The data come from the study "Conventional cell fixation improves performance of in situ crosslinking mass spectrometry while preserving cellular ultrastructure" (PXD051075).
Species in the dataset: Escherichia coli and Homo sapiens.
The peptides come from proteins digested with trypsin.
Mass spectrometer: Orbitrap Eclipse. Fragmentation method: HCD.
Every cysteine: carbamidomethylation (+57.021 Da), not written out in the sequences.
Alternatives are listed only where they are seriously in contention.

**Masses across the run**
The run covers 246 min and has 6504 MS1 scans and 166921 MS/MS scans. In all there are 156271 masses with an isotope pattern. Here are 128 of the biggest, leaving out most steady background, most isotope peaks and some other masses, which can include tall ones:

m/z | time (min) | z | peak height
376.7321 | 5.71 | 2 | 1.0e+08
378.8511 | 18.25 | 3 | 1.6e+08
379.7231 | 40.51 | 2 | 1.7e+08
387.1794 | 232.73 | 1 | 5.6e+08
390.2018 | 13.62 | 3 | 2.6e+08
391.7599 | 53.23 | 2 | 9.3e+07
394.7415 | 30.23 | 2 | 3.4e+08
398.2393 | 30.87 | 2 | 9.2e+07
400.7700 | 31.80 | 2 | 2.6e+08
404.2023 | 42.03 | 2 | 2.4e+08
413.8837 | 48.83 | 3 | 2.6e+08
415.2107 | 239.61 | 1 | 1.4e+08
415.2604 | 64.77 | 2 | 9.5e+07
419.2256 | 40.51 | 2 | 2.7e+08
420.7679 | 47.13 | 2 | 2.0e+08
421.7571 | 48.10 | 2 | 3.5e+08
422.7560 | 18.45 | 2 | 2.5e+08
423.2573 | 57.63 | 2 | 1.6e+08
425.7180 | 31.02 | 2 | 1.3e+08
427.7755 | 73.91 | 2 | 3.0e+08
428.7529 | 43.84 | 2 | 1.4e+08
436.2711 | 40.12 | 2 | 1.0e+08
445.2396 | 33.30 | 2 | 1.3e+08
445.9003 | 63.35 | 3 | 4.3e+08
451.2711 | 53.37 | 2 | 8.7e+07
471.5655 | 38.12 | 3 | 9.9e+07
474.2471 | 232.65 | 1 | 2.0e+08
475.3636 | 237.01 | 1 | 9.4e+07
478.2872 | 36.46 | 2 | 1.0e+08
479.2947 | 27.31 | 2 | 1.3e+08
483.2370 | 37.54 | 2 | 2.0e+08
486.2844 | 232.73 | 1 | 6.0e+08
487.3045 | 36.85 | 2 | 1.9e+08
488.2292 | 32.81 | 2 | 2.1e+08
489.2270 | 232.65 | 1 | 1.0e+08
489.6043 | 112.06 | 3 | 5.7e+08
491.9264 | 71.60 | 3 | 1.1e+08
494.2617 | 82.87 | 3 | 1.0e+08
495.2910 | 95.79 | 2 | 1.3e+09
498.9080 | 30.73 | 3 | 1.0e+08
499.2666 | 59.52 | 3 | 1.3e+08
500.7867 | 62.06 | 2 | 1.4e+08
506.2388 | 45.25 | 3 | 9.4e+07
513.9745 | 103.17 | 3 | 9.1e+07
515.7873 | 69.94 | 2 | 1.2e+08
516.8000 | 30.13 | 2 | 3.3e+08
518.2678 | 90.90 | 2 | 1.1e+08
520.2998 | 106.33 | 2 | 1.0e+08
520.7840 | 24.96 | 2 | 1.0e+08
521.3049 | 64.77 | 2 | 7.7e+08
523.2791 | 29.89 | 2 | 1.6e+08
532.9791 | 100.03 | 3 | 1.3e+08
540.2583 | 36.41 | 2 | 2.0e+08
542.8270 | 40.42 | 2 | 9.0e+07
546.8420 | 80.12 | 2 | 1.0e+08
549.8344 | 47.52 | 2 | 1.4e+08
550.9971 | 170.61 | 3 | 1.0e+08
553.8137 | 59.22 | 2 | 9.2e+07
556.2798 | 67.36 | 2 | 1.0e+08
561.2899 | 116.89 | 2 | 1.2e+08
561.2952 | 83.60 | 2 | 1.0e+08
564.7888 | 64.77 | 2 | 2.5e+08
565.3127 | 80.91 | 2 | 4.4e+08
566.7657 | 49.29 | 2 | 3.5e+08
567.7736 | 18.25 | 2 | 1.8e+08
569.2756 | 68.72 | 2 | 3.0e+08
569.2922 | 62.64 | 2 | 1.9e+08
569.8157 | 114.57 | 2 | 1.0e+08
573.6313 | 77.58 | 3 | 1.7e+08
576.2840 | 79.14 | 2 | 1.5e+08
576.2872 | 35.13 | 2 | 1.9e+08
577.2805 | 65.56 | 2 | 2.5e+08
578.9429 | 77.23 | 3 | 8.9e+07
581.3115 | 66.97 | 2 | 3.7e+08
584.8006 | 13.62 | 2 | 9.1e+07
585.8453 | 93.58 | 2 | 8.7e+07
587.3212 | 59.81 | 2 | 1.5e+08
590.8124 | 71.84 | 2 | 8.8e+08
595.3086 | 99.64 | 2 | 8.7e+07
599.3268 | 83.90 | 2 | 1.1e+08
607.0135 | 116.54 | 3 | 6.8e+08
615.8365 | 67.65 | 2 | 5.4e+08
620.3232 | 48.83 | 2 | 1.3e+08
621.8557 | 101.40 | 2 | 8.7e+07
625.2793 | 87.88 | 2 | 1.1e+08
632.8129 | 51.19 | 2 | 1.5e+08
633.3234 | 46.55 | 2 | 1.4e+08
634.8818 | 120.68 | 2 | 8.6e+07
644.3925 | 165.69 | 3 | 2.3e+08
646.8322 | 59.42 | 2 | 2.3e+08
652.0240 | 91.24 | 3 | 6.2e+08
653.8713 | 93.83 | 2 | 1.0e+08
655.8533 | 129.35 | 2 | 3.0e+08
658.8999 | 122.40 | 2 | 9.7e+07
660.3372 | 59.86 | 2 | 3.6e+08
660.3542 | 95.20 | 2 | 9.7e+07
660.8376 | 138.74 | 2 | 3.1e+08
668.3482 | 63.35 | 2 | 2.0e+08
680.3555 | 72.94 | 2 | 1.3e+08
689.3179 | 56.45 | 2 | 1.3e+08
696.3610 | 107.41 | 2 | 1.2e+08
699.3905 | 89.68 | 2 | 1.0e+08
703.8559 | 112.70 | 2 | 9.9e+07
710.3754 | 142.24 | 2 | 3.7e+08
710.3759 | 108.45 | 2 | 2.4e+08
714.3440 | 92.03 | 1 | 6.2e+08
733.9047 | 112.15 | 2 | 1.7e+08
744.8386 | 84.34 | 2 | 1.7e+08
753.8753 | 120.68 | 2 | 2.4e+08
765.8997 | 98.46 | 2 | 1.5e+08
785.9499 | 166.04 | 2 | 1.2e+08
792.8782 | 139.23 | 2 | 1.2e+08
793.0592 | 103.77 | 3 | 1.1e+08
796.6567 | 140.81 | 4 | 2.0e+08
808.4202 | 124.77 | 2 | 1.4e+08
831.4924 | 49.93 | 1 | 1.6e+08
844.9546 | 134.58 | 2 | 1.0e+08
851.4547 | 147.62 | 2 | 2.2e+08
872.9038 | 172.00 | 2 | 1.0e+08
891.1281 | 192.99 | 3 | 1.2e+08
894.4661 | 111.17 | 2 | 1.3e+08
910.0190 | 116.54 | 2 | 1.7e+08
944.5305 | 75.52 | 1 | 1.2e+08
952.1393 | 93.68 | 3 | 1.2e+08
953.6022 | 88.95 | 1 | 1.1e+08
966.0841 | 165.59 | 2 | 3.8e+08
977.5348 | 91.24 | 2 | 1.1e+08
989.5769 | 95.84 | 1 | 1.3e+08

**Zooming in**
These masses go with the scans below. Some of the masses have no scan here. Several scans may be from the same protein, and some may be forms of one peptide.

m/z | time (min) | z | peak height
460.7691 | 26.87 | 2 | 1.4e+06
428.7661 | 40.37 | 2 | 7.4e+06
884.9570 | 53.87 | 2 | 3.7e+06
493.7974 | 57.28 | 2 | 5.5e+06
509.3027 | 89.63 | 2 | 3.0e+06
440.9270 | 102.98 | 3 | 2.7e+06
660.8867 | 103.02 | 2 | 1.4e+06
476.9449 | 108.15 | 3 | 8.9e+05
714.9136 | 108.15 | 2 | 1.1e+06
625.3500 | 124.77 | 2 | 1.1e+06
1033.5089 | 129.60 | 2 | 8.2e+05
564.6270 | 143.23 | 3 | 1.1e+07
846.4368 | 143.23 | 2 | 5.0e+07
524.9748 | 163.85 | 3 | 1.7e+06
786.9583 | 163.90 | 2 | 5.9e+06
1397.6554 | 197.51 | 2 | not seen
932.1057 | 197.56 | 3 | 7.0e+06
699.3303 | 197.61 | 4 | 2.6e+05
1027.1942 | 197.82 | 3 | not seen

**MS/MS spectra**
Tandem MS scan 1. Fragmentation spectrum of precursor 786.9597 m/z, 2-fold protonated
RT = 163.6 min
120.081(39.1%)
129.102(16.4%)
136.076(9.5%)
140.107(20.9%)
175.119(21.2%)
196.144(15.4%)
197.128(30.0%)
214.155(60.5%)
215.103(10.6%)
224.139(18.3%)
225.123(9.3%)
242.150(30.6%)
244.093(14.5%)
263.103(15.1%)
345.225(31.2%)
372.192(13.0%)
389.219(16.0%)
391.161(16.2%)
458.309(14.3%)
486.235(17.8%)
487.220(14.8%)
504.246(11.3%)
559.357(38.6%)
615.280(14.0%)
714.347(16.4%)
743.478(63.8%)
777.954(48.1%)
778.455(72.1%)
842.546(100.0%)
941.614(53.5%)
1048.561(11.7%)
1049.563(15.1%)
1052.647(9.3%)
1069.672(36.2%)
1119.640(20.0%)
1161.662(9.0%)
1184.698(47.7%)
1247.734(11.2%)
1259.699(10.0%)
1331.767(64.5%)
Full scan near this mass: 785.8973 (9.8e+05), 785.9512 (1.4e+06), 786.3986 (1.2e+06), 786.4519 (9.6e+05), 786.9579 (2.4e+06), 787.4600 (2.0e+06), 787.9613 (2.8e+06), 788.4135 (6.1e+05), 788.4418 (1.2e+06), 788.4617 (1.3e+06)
Candidates, best first:
- QLFDQVVK[Propionyl]TIGLR: 0.90
Assigned peaks: F immonium = 120.08, y1 = 175.12, a2 = 214.16, b2-H2O = 224.14, b2-NH3 = 225.12, b2 = 242.15, internal DQ = 244.09, internal FD = 263.10, y3 = 345.23, b3-NH3 = 372.19, b3 = 389.22, internal FDQ = 391.16, y4 = 458.31, b4-H2O = 486.24, b4-NH3 = 487.22, b4 = 504.25, y5 = 559.36, b5-NH3 = 615.28, b6-NH3 = 714.35, y6 = 743.48, parent-H2O²⁺ = 777.95, parent-H2O²⁺ iso1 = 778.46, y7 = 842.55, y8 = 941.61, y9-NH3 = 1052.65, y9 = 1069.67, y10 = 1184.70, y11 = 1331.77

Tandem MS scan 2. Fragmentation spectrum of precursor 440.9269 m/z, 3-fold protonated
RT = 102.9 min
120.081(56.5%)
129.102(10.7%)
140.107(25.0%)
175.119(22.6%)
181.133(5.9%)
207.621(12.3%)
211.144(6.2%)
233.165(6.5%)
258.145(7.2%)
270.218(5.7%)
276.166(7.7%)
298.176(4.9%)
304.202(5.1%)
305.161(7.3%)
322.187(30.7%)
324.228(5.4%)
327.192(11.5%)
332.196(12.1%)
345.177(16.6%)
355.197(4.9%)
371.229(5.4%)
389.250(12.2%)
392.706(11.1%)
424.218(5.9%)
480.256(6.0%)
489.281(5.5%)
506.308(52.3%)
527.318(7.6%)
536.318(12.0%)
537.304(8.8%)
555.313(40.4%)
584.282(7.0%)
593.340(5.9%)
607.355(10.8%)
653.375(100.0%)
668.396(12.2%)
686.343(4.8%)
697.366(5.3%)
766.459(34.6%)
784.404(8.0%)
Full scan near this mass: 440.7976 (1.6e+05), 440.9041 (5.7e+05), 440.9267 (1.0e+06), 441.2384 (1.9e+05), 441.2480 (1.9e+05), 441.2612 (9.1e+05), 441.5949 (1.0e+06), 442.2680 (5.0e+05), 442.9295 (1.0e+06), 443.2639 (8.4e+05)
Candidates, best first:
- KESPLLFK[Propionyl]FR: 0.90
Assigned peaks: F immonium = 120.08, y1 = 175.12, internal PL = 211.14, b2 = 258.15, internal SPL = 298.18, internal FK[Propionyl]-CO = 304.20, y2-NH3 = 305.16, y2 = 322.19, internal PLL = 324.23, y4²⁺ = 327.19, internal FK[Propionyl] = 332.20, b3 = 345.18, b4-H2O = 424.22, y3-NH3 = 489.28, y3 = 506.31, a5 = 527.32, b5-H2O = 537.30, b5 = 555.31, y4 = 653.38, b6 = 668.40, y5 = 766.46

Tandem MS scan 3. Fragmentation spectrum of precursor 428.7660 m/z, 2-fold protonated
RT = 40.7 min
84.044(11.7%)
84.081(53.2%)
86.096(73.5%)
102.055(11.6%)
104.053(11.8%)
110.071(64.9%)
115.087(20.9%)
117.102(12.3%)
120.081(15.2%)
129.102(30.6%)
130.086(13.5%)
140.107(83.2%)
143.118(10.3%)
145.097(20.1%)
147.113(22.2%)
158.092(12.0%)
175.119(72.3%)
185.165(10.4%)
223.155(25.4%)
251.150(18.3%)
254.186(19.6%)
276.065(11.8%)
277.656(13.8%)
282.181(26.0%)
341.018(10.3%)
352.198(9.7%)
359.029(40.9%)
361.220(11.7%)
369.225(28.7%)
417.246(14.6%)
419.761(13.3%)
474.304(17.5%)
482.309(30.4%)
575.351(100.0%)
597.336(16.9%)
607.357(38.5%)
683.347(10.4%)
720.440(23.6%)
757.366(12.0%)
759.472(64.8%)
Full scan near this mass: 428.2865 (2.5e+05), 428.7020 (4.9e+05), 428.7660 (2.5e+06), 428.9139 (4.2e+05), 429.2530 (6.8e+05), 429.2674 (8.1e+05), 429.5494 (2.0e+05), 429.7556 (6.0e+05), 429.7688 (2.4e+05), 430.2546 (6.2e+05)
Candidates, best first:
- PK[Propionyl]TISVR: 0.90
Assigned peaks: L/I immonium = 86.10, y1-NH3 = 158.09, y1 = 175.12, a2 = 254.19, b2 = 282.18, y3 = 361.22, parent-H2O²⁺ = 419.76, y4 = 474.30, y5 = 575.35, y6 = 759.47

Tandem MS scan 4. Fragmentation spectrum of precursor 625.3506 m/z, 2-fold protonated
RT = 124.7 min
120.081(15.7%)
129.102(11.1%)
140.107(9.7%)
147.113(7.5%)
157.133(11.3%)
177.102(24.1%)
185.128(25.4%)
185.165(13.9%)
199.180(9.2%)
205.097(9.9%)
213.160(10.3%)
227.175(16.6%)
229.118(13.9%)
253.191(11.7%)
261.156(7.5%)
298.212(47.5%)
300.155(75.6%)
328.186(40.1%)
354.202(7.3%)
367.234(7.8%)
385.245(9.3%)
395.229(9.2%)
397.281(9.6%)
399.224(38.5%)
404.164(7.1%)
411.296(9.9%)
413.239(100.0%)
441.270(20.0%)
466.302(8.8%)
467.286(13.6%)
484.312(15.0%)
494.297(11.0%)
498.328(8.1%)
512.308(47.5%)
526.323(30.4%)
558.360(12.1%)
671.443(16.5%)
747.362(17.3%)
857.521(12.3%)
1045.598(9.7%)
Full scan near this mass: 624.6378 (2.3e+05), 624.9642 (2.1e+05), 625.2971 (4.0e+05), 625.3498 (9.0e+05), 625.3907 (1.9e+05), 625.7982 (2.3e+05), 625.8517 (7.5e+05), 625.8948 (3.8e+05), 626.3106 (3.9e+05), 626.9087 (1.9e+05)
Candidates, best first:
- GFSTWLK[Propionyl]LNK: 0.40
Assigned peaks: F immonium = 120.08, y1-H2O = 129.10, y1 = 147.11, a2 = 177.10, b2 = 205.10, y2 = 261.16, y4 = 558.36, y5 = 671.44, y6 = 857.52, y8 = 1045.60

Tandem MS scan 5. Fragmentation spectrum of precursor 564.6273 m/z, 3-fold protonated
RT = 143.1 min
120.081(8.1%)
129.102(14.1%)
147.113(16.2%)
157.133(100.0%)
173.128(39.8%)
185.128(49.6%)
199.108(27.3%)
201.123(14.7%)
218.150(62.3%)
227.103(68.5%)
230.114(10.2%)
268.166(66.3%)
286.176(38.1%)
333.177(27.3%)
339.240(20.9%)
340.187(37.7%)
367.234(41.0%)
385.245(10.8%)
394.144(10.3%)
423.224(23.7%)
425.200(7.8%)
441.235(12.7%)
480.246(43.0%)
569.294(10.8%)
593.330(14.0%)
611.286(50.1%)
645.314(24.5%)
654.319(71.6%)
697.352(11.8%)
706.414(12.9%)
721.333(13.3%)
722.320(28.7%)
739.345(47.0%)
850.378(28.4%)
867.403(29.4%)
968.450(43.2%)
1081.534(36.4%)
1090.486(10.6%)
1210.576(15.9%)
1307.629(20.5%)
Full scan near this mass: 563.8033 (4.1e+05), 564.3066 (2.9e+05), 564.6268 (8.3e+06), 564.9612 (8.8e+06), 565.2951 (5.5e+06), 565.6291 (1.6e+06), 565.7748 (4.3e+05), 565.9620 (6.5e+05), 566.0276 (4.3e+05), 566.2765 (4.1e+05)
Candidates, best first:
- ALTVPELTQQMFDAK: 0.99
Assigned peaks: F immonium = 120.08, y1-H2O = 129.10, y1 = 147.11, a2 = 157.13, b2 = 185.13, internal PE-CO = 199.11, y2-NH3 = 201.12, y2 = 218.15, internal PE = 227.10, internal TQ = 230.11, b3-H2O = 268.17, b3 = 286.18, y3 = 333.18, internal PEL = 340.19, b4-H2O = 367.23, b4 = 385.25, internal MFD = 394.14, y7-H2O²⁺ = 425.20, internal PELT = 441.24, y4 = 480.25, internal PELTQ = 569.29, b6-H2O = 593.33, y5 = 611.29, y11-H2O²⁺ = 645.31, y11²⁺ = 654.32, internal PELTQQ = 697.35, b7-H2O = 706.41, y6-H2O = 721.33, y6-NH3 = 722.32, y6 = 739.35, y7-NH3 = 850.38, y7 = 867.40, y8 = 968.45, y9 = 1081.53, y10 = 1210.58, y11 = 1307.63

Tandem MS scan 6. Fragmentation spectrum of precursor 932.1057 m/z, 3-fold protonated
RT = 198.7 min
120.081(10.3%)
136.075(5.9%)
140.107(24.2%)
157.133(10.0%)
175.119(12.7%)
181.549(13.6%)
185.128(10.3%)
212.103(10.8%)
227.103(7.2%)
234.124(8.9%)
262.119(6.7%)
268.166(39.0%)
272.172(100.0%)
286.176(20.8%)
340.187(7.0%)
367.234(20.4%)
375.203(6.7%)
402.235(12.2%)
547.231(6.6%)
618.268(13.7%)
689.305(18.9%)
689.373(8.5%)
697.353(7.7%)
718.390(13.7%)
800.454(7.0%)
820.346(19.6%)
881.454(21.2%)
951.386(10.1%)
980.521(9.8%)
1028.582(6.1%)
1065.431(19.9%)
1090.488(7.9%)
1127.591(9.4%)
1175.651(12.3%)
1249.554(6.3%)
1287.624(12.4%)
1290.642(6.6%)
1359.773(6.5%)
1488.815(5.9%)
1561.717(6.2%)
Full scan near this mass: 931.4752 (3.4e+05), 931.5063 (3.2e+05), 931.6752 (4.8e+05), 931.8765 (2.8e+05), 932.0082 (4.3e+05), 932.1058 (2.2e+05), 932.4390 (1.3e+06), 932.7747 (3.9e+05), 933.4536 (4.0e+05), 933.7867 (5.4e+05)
Candidates, best first:
- ALTVPELTQQMFDAK[Propionyl]NMMAACDPR: 0.40
Assigned peaks: F immonium = 120.08, a2 = 157.13, y1 = 175.12, b2 = 185.13, internal PE = 227.10, b3-H2O = 268.17, y2 = 272.17, b3 = 286.18, internal PEL = 340.19, b4-H2O = 367.23, y4 = 547.23, y5 = 618.27, y6 = 689.31, internal PELTQQ = 697.35, y7 = 820.35, y8 = 951.39, y9 = 1065.43, y10 = 1249.55

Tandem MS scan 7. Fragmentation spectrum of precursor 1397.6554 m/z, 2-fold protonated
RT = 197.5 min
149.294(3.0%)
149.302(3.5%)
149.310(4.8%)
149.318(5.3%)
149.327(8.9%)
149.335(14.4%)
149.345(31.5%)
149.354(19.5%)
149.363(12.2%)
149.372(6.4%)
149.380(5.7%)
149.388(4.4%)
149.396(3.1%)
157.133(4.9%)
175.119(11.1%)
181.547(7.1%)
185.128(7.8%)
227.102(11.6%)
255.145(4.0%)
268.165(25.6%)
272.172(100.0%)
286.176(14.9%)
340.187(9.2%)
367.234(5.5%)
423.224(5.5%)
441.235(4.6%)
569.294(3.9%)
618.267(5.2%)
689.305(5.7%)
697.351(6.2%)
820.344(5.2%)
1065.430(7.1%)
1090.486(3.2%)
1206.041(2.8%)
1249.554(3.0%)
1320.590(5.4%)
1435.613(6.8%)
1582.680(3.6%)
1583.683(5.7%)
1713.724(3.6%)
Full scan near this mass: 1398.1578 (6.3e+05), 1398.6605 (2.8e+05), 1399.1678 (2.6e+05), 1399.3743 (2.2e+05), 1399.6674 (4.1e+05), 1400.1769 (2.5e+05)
Relative to scan 5, this peptide measures about 1102.44 Da heavier. Recurring here: that scan's b2 and b3. Shifted by that mass: that scan's y1 to 1249.55 (y10 here), y2 to 1320.59 (y11 here), y3 to 1435.61 (y12 here), y4 to 1582.68 (y13 here), y5 to 1713.72 (y14 here).
Candidates, best first:
- ALTVPELTQQMFDAK[Propionyl]NMMAACDPR: 0.90
Assigned peaks: a2 = 157.13, y1 = 175.12, b2 = 185.13, internal PE = 227.10, y2-NH3 = 255.15, b3-H2O = 268.17, y2 = 272.17, b3 = 286.18, internal PEL = 340.19, b4-H2O = 367.23, internal PELT = 441.24, internal PELTQ = 569.29, y5 = 618.27, y6 = 689.31, internal PELTQQ = 697.35, y7 = 820.34, y9 = 1065.43, y10 = 1249.55, y11 = 1320.59, y12 = 1435.61, y13 = 1582.68, y13 iso1 = 1583.68, y14 = 1713.72

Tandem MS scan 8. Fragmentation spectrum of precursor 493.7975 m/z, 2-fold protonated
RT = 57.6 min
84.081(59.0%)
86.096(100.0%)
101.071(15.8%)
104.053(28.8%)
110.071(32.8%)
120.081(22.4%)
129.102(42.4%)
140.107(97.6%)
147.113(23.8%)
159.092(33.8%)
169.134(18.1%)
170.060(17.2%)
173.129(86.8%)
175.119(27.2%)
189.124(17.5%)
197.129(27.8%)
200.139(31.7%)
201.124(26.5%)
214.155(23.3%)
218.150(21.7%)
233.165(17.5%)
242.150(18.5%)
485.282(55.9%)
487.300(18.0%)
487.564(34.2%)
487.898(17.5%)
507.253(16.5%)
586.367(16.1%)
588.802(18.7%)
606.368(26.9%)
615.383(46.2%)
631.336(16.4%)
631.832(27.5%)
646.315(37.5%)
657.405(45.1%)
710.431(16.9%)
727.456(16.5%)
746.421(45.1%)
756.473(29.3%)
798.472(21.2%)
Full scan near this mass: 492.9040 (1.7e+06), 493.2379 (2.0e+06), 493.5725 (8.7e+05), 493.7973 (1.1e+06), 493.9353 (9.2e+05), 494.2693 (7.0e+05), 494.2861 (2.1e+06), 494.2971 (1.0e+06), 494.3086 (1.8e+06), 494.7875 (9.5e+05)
Candidates, best first:
- KGWGLRAAK: 0.45
Assigned peaks: K-NH3 immonium = 84.08, L/I immonium = 86.10, y1-H2O = 129.10, y1 = 147.11, W immonium = 159.09, y2-H2O = 200.14, y2-NH3 = 201.12, y2 = 218.15, parent-NH3²⁺ = 485.28, y6 = 615.38
Probably mixed in: SLQEEHVAVAQLR (3+), giving y1 = 175.12, y4 = 487.30, y5 = 586.37, y6 = 657.41, y7 = 756.47

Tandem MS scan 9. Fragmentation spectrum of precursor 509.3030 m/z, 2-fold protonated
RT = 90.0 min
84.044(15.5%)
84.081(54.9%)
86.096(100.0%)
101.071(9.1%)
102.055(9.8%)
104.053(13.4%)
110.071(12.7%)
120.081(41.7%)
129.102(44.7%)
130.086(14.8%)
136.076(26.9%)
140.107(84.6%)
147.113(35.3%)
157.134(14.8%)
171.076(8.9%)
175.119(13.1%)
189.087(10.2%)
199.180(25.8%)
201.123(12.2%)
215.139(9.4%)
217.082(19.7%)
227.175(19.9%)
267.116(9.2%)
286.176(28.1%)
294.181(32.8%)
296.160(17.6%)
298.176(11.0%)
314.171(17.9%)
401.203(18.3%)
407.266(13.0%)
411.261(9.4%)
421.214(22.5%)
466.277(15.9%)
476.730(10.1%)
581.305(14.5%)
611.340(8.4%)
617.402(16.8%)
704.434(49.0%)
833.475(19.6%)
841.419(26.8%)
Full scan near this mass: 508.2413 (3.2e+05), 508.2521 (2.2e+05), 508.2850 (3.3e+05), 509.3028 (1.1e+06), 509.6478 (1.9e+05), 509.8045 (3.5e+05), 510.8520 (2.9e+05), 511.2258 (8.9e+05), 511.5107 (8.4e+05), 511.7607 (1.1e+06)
Candidates, best first:
- K[Propionyl]ESPLLFK: 0.65
- [Propionyl]-KESPLLFK: 0.20
Same sequence; the site is what is uncertain.
Assigned peaks, taking the likeliest candidate: E-H2O immonium = 84.04, K-NH3 immonium = 84.08, L/I immonium = 86.10, E immonium = 102.06, F immonium = 120.08, y1-H2O = 129.10, y1-NH3 = 130.09, y1 = 147.11, a1 = 157.13, internal ES-CO = 189.09, internal LL-CO = 199.18, internal ES = 217.08, internal LL = 227.18, a2 = 286.18, y2 = 294.18, b2-H2O = 296.16, internal SPL = 298.18, b2 = 314.17, b3 = 401.20, y3 = 407.27, internal SPLL = 411.26, b5 = 611.34, y5 = 617.40, y6 = 704.43, y7 = 833.48

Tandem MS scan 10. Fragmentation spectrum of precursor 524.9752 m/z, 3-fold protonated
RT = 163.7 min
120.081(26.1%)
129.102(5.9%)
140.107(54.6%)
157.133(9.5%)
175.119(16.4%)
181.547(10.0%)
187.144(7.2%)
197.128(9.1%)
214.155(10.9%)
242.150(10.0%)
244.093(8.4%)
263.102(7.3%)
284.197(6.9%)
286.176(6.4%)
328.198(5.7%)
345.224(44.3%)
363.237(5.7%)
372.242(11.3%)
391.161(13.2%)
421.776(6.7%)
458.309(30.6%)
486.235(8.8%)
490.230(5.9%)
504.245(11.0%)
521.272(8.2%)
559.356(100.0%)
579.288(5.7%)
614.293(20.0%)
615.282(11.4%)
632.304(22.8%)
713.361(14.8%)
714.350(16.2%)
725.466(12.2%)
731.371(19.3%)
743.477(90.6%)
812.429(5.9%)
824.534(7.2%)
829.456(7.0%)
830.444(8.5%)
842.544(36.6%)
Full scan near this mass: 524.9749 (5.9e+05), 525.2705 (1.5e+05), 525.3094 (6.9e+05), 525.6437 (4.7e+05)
Same neutral mass as scan 1, in a different charge state and at about the same time. Shared peaks include that scan's b2, b4, y1, y3, y4, y5, y6 and y7.
Candidates, best first:
- QLFDQVVK[Propionyl]TIGLR: 0.90
Assigned peaks: F immonium = 120.08, y1 = 175.12, a2 = 214.16, b2 = 242.15, internal DQ = 244.09, internal FD = 263.10, internal VK[Propionyl] = 284.20, internal K[Propionyl]T = 286.18, y3-NH3 = 328.20, y3 = 345.22, y6-H2O²⁺ = 363.24, y6²⁺ = 372.24, internal FDQ = 391.16, y7²⁺ = 421.78, y4 = 458.31, b4-H2O = 486.24, internal FDQV = 490.23, b4 = 504.25, y5 = 559.36, b5-H2O = 614.29, b5-NH3 = 615.28, b5 = 632.30, b6-H2O = 713.36, b6-NH3 = 714.35, y6-H2O = 725.47, b6 = 731.37, y6 = 743.48, b7-H2O = 812.43, y7-H2O = 824.53, b7 = 830.44, y7 = 842.54

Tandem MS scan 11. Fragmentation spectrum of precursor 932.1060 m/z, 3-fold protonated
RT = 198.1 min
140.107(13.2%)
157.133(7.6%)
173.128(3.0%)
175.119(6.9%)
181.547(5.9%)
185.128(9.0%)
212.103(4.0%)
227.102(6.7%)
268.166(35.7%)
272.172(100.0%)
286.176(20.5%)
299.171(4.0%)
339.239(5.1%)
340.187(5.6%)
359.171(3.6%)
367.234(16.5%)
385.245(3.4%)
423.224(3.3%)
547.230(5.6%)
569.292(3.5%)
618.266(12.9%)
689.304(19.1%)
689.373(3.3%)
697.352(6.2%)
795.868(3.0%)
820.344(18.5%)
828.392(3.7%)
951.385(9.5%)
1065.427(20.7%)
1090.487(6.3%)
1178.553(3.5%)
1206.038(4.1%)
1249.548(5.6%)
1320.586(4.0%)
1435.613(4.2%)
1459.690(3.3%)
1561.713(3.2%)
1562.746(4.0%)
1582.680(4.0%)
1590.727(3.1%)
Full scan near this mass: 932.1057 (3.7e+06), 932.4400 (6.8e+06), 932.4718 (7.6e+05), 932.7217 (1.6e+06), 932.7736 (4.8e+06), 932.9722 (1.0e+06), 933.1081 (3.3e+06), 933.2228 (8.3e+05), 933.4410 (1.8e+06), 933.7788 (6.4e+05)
Same neutral mass as scan 7, at another charge. Recurring here: scan 7's y5, y6, y7, y9, y10, y11, y12 and y13.
Candidates, best first:
- ALTVPELTQQMFDAK[Propionyl]NMMAACDPR: 0.90
Assigned peaks: a2 = 157.13, y1 = 175.12, b2 = 185.13, internal PE = 227.10, b3-H2O = 268.17, y2 = 272.17, b3 = 286.18, internal K[Propionyl]N = 299.17, internal PEL = 340.19, b4-H2O = 367.23, b4 = 385.25, y4 = 547.23, internal PELTQ = 569.29, y5 = 618.27, y6 = 689.30, internal PELTQQ = 697.35, y7 = 820.34, y8 = 951.39, y9 = 1065.43, y10 = 1249.55, y11 = 1320.59, y12 = 1435.61, y13 = 1582.68

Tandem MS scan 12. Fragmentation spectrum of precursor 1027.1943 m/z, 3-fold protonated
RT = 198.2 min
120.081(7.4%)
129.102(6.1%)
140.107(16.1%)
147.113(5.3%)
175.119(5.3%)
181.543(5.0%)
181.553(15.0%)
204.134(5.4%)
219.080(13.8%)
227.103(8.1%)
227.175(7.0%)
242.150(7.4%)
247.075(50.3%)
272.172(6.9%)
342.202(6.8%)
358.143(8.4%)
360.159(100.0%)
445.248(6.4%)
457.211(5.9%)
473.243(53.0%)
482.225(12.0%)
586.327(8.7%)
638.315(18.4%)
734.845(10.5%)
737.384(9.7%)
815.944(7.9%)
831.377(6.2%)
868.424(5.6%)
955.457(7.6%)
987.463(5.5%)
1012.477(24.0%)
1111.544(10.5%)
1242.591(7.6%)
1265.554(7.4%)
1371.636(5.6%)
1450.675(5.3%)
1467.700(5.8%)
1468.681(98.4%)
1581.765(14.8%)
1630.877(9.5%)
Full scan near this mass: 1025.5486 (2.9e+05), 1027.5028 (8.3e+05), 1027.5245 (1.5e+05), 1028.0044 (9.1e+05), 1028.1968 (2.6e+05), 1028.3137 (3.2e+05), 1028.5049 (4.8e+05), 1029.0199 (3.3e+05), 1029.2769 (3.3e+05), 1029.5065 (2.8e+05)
Candidates, best first: none found

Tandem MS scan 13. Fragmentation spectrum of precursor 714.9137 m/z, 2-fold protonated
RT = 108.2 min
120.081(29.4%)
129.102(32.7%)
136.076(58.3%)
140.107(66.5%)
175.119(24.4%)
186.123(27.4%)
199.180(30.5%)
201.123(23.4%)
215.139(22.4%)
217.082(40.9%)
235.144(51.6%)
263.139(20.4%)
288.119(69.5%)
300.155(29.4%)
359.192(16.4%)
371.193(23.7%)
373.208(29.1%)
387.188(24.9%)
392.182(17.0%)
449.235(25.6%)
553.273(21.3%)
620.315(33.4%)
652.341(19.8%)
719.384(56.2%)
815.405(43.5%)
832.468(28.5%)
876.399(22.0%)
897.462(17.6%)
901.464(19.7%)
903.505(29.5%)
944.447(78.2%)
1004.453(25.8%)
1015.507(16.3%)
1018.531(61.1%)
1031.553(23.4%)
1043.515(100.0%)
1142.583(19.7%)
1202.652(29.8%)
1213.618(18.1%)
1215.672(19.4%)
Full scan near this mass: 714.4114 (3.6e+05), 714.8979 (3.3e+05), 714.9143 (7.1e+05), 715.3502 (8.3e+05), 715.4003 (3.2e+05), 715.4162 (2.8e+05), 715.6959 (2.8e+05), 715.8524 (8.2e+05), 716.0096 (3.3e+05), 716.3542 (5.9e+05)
Candidates, best first:
- LLK[Propionyl]DAIVYGQPR: 0.90
Assigned peaks: Y immonium = 136.08, y1 = 175.12, a2 = 199.18, internal DAI = 300.16, internal K[Propionyl]DA = 371.19, y5 = 620.32, y6 = 719.38, y7 = 832.47, y8 = 903.51, y9 = 1018.53, y10 = 1202.65

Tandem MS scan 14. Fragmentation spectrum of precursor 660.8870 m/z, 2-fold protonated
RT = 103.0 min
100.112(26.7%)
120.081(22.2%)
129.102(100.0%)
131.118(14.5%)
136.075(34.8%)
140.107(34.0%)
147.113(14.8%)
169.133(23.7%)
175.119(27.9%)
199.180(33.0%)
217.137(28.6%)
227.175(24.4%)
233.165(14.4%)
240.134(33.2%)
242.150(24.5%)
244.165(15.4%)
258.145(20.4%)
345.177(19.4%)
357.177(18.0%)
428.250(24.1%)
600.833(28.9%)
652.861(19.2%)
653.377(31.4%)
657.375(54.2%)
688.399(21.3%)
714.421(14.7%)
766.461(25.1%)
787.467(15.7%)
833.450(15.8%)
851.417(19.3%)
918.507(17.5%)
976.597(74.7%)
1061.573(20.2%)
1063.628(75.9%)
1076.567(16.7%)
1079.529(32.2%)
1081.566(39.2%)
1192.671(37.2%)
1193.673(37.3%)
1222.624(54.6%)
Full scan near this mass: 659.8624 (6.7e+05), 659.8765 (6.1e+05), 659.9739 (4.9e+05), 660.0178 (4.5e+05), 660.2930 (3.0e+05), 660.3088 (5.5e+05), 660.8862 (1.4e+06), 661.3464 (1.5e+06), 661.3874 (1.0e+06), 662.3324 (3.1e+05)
Same neutral mass as scan 2, at another charge and at about the same time. Recurring here: scan 2's b2, b3, y1, y4 and y5.
Candidates, best first:
- KESPLLFK[Propionyl]FR: 0.90
Assigned peaks: F immonium = 120.08, y1 = 175.12, b2-H2O = 240.13, b2 = 258.15, b3 = 345.18, y4 = 653.38, y5 = 766.46, y7 = 976.60, y8 = 1063.63, y9 = 1192.67, y9 iso1 = 1193.67

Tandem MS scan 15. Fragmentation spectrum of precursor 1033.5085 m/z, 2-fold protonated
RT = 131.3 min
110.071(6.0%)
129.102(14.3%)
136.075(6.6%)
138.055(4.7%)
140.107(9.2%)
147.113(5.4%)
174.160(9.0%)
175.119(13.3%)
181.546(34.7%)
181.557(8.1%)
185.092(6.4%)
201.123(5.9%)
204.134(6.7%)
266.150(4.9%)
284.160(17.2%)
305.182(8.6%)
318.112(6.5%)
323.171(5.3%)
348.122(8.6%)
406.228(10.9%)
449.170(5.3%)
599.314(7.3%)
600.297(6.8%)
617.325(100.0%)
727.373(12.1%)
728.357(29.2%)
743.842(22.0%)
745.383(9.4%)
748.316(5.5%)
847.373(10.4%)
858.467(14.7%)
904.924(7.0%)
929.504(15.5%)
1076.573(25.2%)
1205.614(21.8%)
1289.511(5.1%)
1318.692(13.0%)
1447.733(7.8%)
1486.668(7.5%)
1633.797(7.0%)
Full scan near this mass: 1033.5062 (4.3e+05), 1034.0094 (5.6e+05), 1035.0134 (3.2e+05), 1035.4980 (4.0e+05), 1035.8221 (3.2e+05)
Candidates, best first:
- VTTMDAELEFAIQPNTTGK: 0.99
Assigned peaks: y1-H2O = 129.10, y1 = 147.11, b2 = 201.12, y2 = 204.13, b3-H2O = 284.16, y3 = 305.18, internal MDA = 318.11, internal TMD = 348.12, y4 = 406.23, internal TTMD = 449.17, y6-H2O = 599.31, y6-NH3 = 600.30, y6 = 617.33, y7-H2O = 727.37, y7-NH3 = 728.36, y7 = 745.38, b7 = 748.32, y8 = 858.47, y9 = 929.50, y10 = 1076.57, y11 = 1205.61, y12 = 1318.69, y13 = 1447.73, y15 = 1633.80

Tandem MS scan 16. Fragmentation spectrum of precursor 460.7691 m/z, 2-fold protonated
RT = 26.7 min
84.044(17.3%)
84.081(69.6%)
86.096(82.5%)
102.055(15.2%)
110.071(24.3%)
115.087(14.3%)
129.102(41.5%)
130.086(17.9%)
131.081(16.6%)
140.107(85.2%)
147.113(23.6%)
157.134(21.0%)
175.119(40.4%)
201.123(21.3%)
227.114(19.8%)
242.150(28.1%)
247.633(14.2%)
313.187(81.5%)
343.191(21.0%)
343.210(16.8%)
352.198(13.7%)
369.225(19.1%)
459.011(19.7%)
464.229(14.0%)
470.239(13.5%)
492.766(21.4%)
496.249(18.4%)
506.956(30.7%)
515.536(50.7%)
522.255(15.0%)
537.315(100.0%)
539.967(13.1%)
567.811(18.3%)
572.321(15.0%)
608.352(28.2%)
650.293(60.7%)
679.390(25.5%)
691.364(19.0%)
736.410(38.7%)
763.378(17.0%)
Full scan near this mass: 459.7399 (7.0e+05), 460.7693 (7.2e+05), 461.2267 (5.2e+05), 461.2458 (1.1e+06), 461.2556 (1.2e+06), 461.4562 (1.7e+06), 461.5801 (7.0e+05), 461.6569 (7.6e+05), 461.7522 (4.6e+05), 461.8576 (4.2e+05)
Candidates, best first:
- QIAKAYAR: 0.80
Assigned peaks: Q-NH3 immonium = 84.04, K-NH3 immonium = 84.08, L/I immonium = 86.10, y1 = 175.12, b2 = 242.15, b3 = 313.19, y5 = 608.35, y6 = 679.39

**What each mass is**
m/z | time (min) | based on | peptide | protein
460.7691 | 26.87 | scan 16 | QIAKAYAR (uncertain) | STIP1, if the peptide is right
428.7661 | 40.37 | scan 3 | PK[Propionyl]TISVR | MSN
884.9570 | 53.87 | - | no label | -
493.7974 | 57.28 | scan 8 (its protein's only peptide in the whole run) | KGWGLRAAK (only a guess) | SETD2, if the peptide is right (rests on one peptide)
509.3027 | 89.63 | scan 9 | K[Propionyl]ESPLLFK (site uncertain) | MSN
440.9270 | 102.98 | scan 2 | KESPLLFK[Propionyl]FR | MSN
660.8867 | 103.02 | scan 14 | KESPLLFK[Propionyl]FR | MSN
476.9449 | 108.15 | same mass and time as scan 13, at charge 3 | LLK[Propionyl]DAIVYGQPR | SPTLC2
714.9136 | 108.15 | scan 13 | LLK[Propionyl]DAIVYGQPR | SPTLC2
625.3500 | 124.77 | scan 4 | GFSTWLK[Propionyl]LNK (only a guess) | MSN, if the peptide is right
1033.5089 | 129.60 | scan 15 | VTTMDAELEFAIQPNTTGK | MSN (or a close relative)
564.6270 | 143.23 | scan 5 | ALTVPELTQQMFDAK | TUBB4B (or a close relative)
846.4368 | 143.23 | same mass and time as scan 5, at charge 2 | ALTVPELTQQMFDAK | TUBB4B (or a close relative)
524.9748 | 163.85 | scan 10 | QLFDQVVK[Propionyl]TIGLR | MSN (or a close relative)
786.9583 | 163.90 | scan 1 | QLFDQVVK[Propionyl]TIGLR | MSN (or a close relative)
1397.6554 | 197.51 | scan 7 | ALTVPELTQQMFDAK[Propionyl]NMMAACDPR | TUBB4B (or a close relative)
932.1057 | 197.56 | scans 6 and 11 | ALTVPELTQQMFDAK[Propionyl]NMMAACDPR | TUBB4B (or a close relative)
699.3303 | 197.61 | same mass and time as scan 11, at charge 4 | ALTVPELTQQMFDAK[Propionyl]NMMAACDPR | TUBB4B (or a close relative)
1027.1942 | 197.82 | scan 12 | no label | -

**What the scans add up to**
- Scans 1, 2, 3, 9, 10, 14 and 15: 5 peptides of Moesin (MSN, P26038). These scans cover residues 2-40 and 72-81 of its 577 residues. 2 of the peptides could also come from a close relative. Scan 4 may belong here too.
- Scans 5, 7 and 11: 2 peptides of Tubulin beta-4B chain (TUBB4B, P68371). These scans cover residues 283-306 of its 445 residues. Each could also come from a close relative. Scan 6 may belong here too.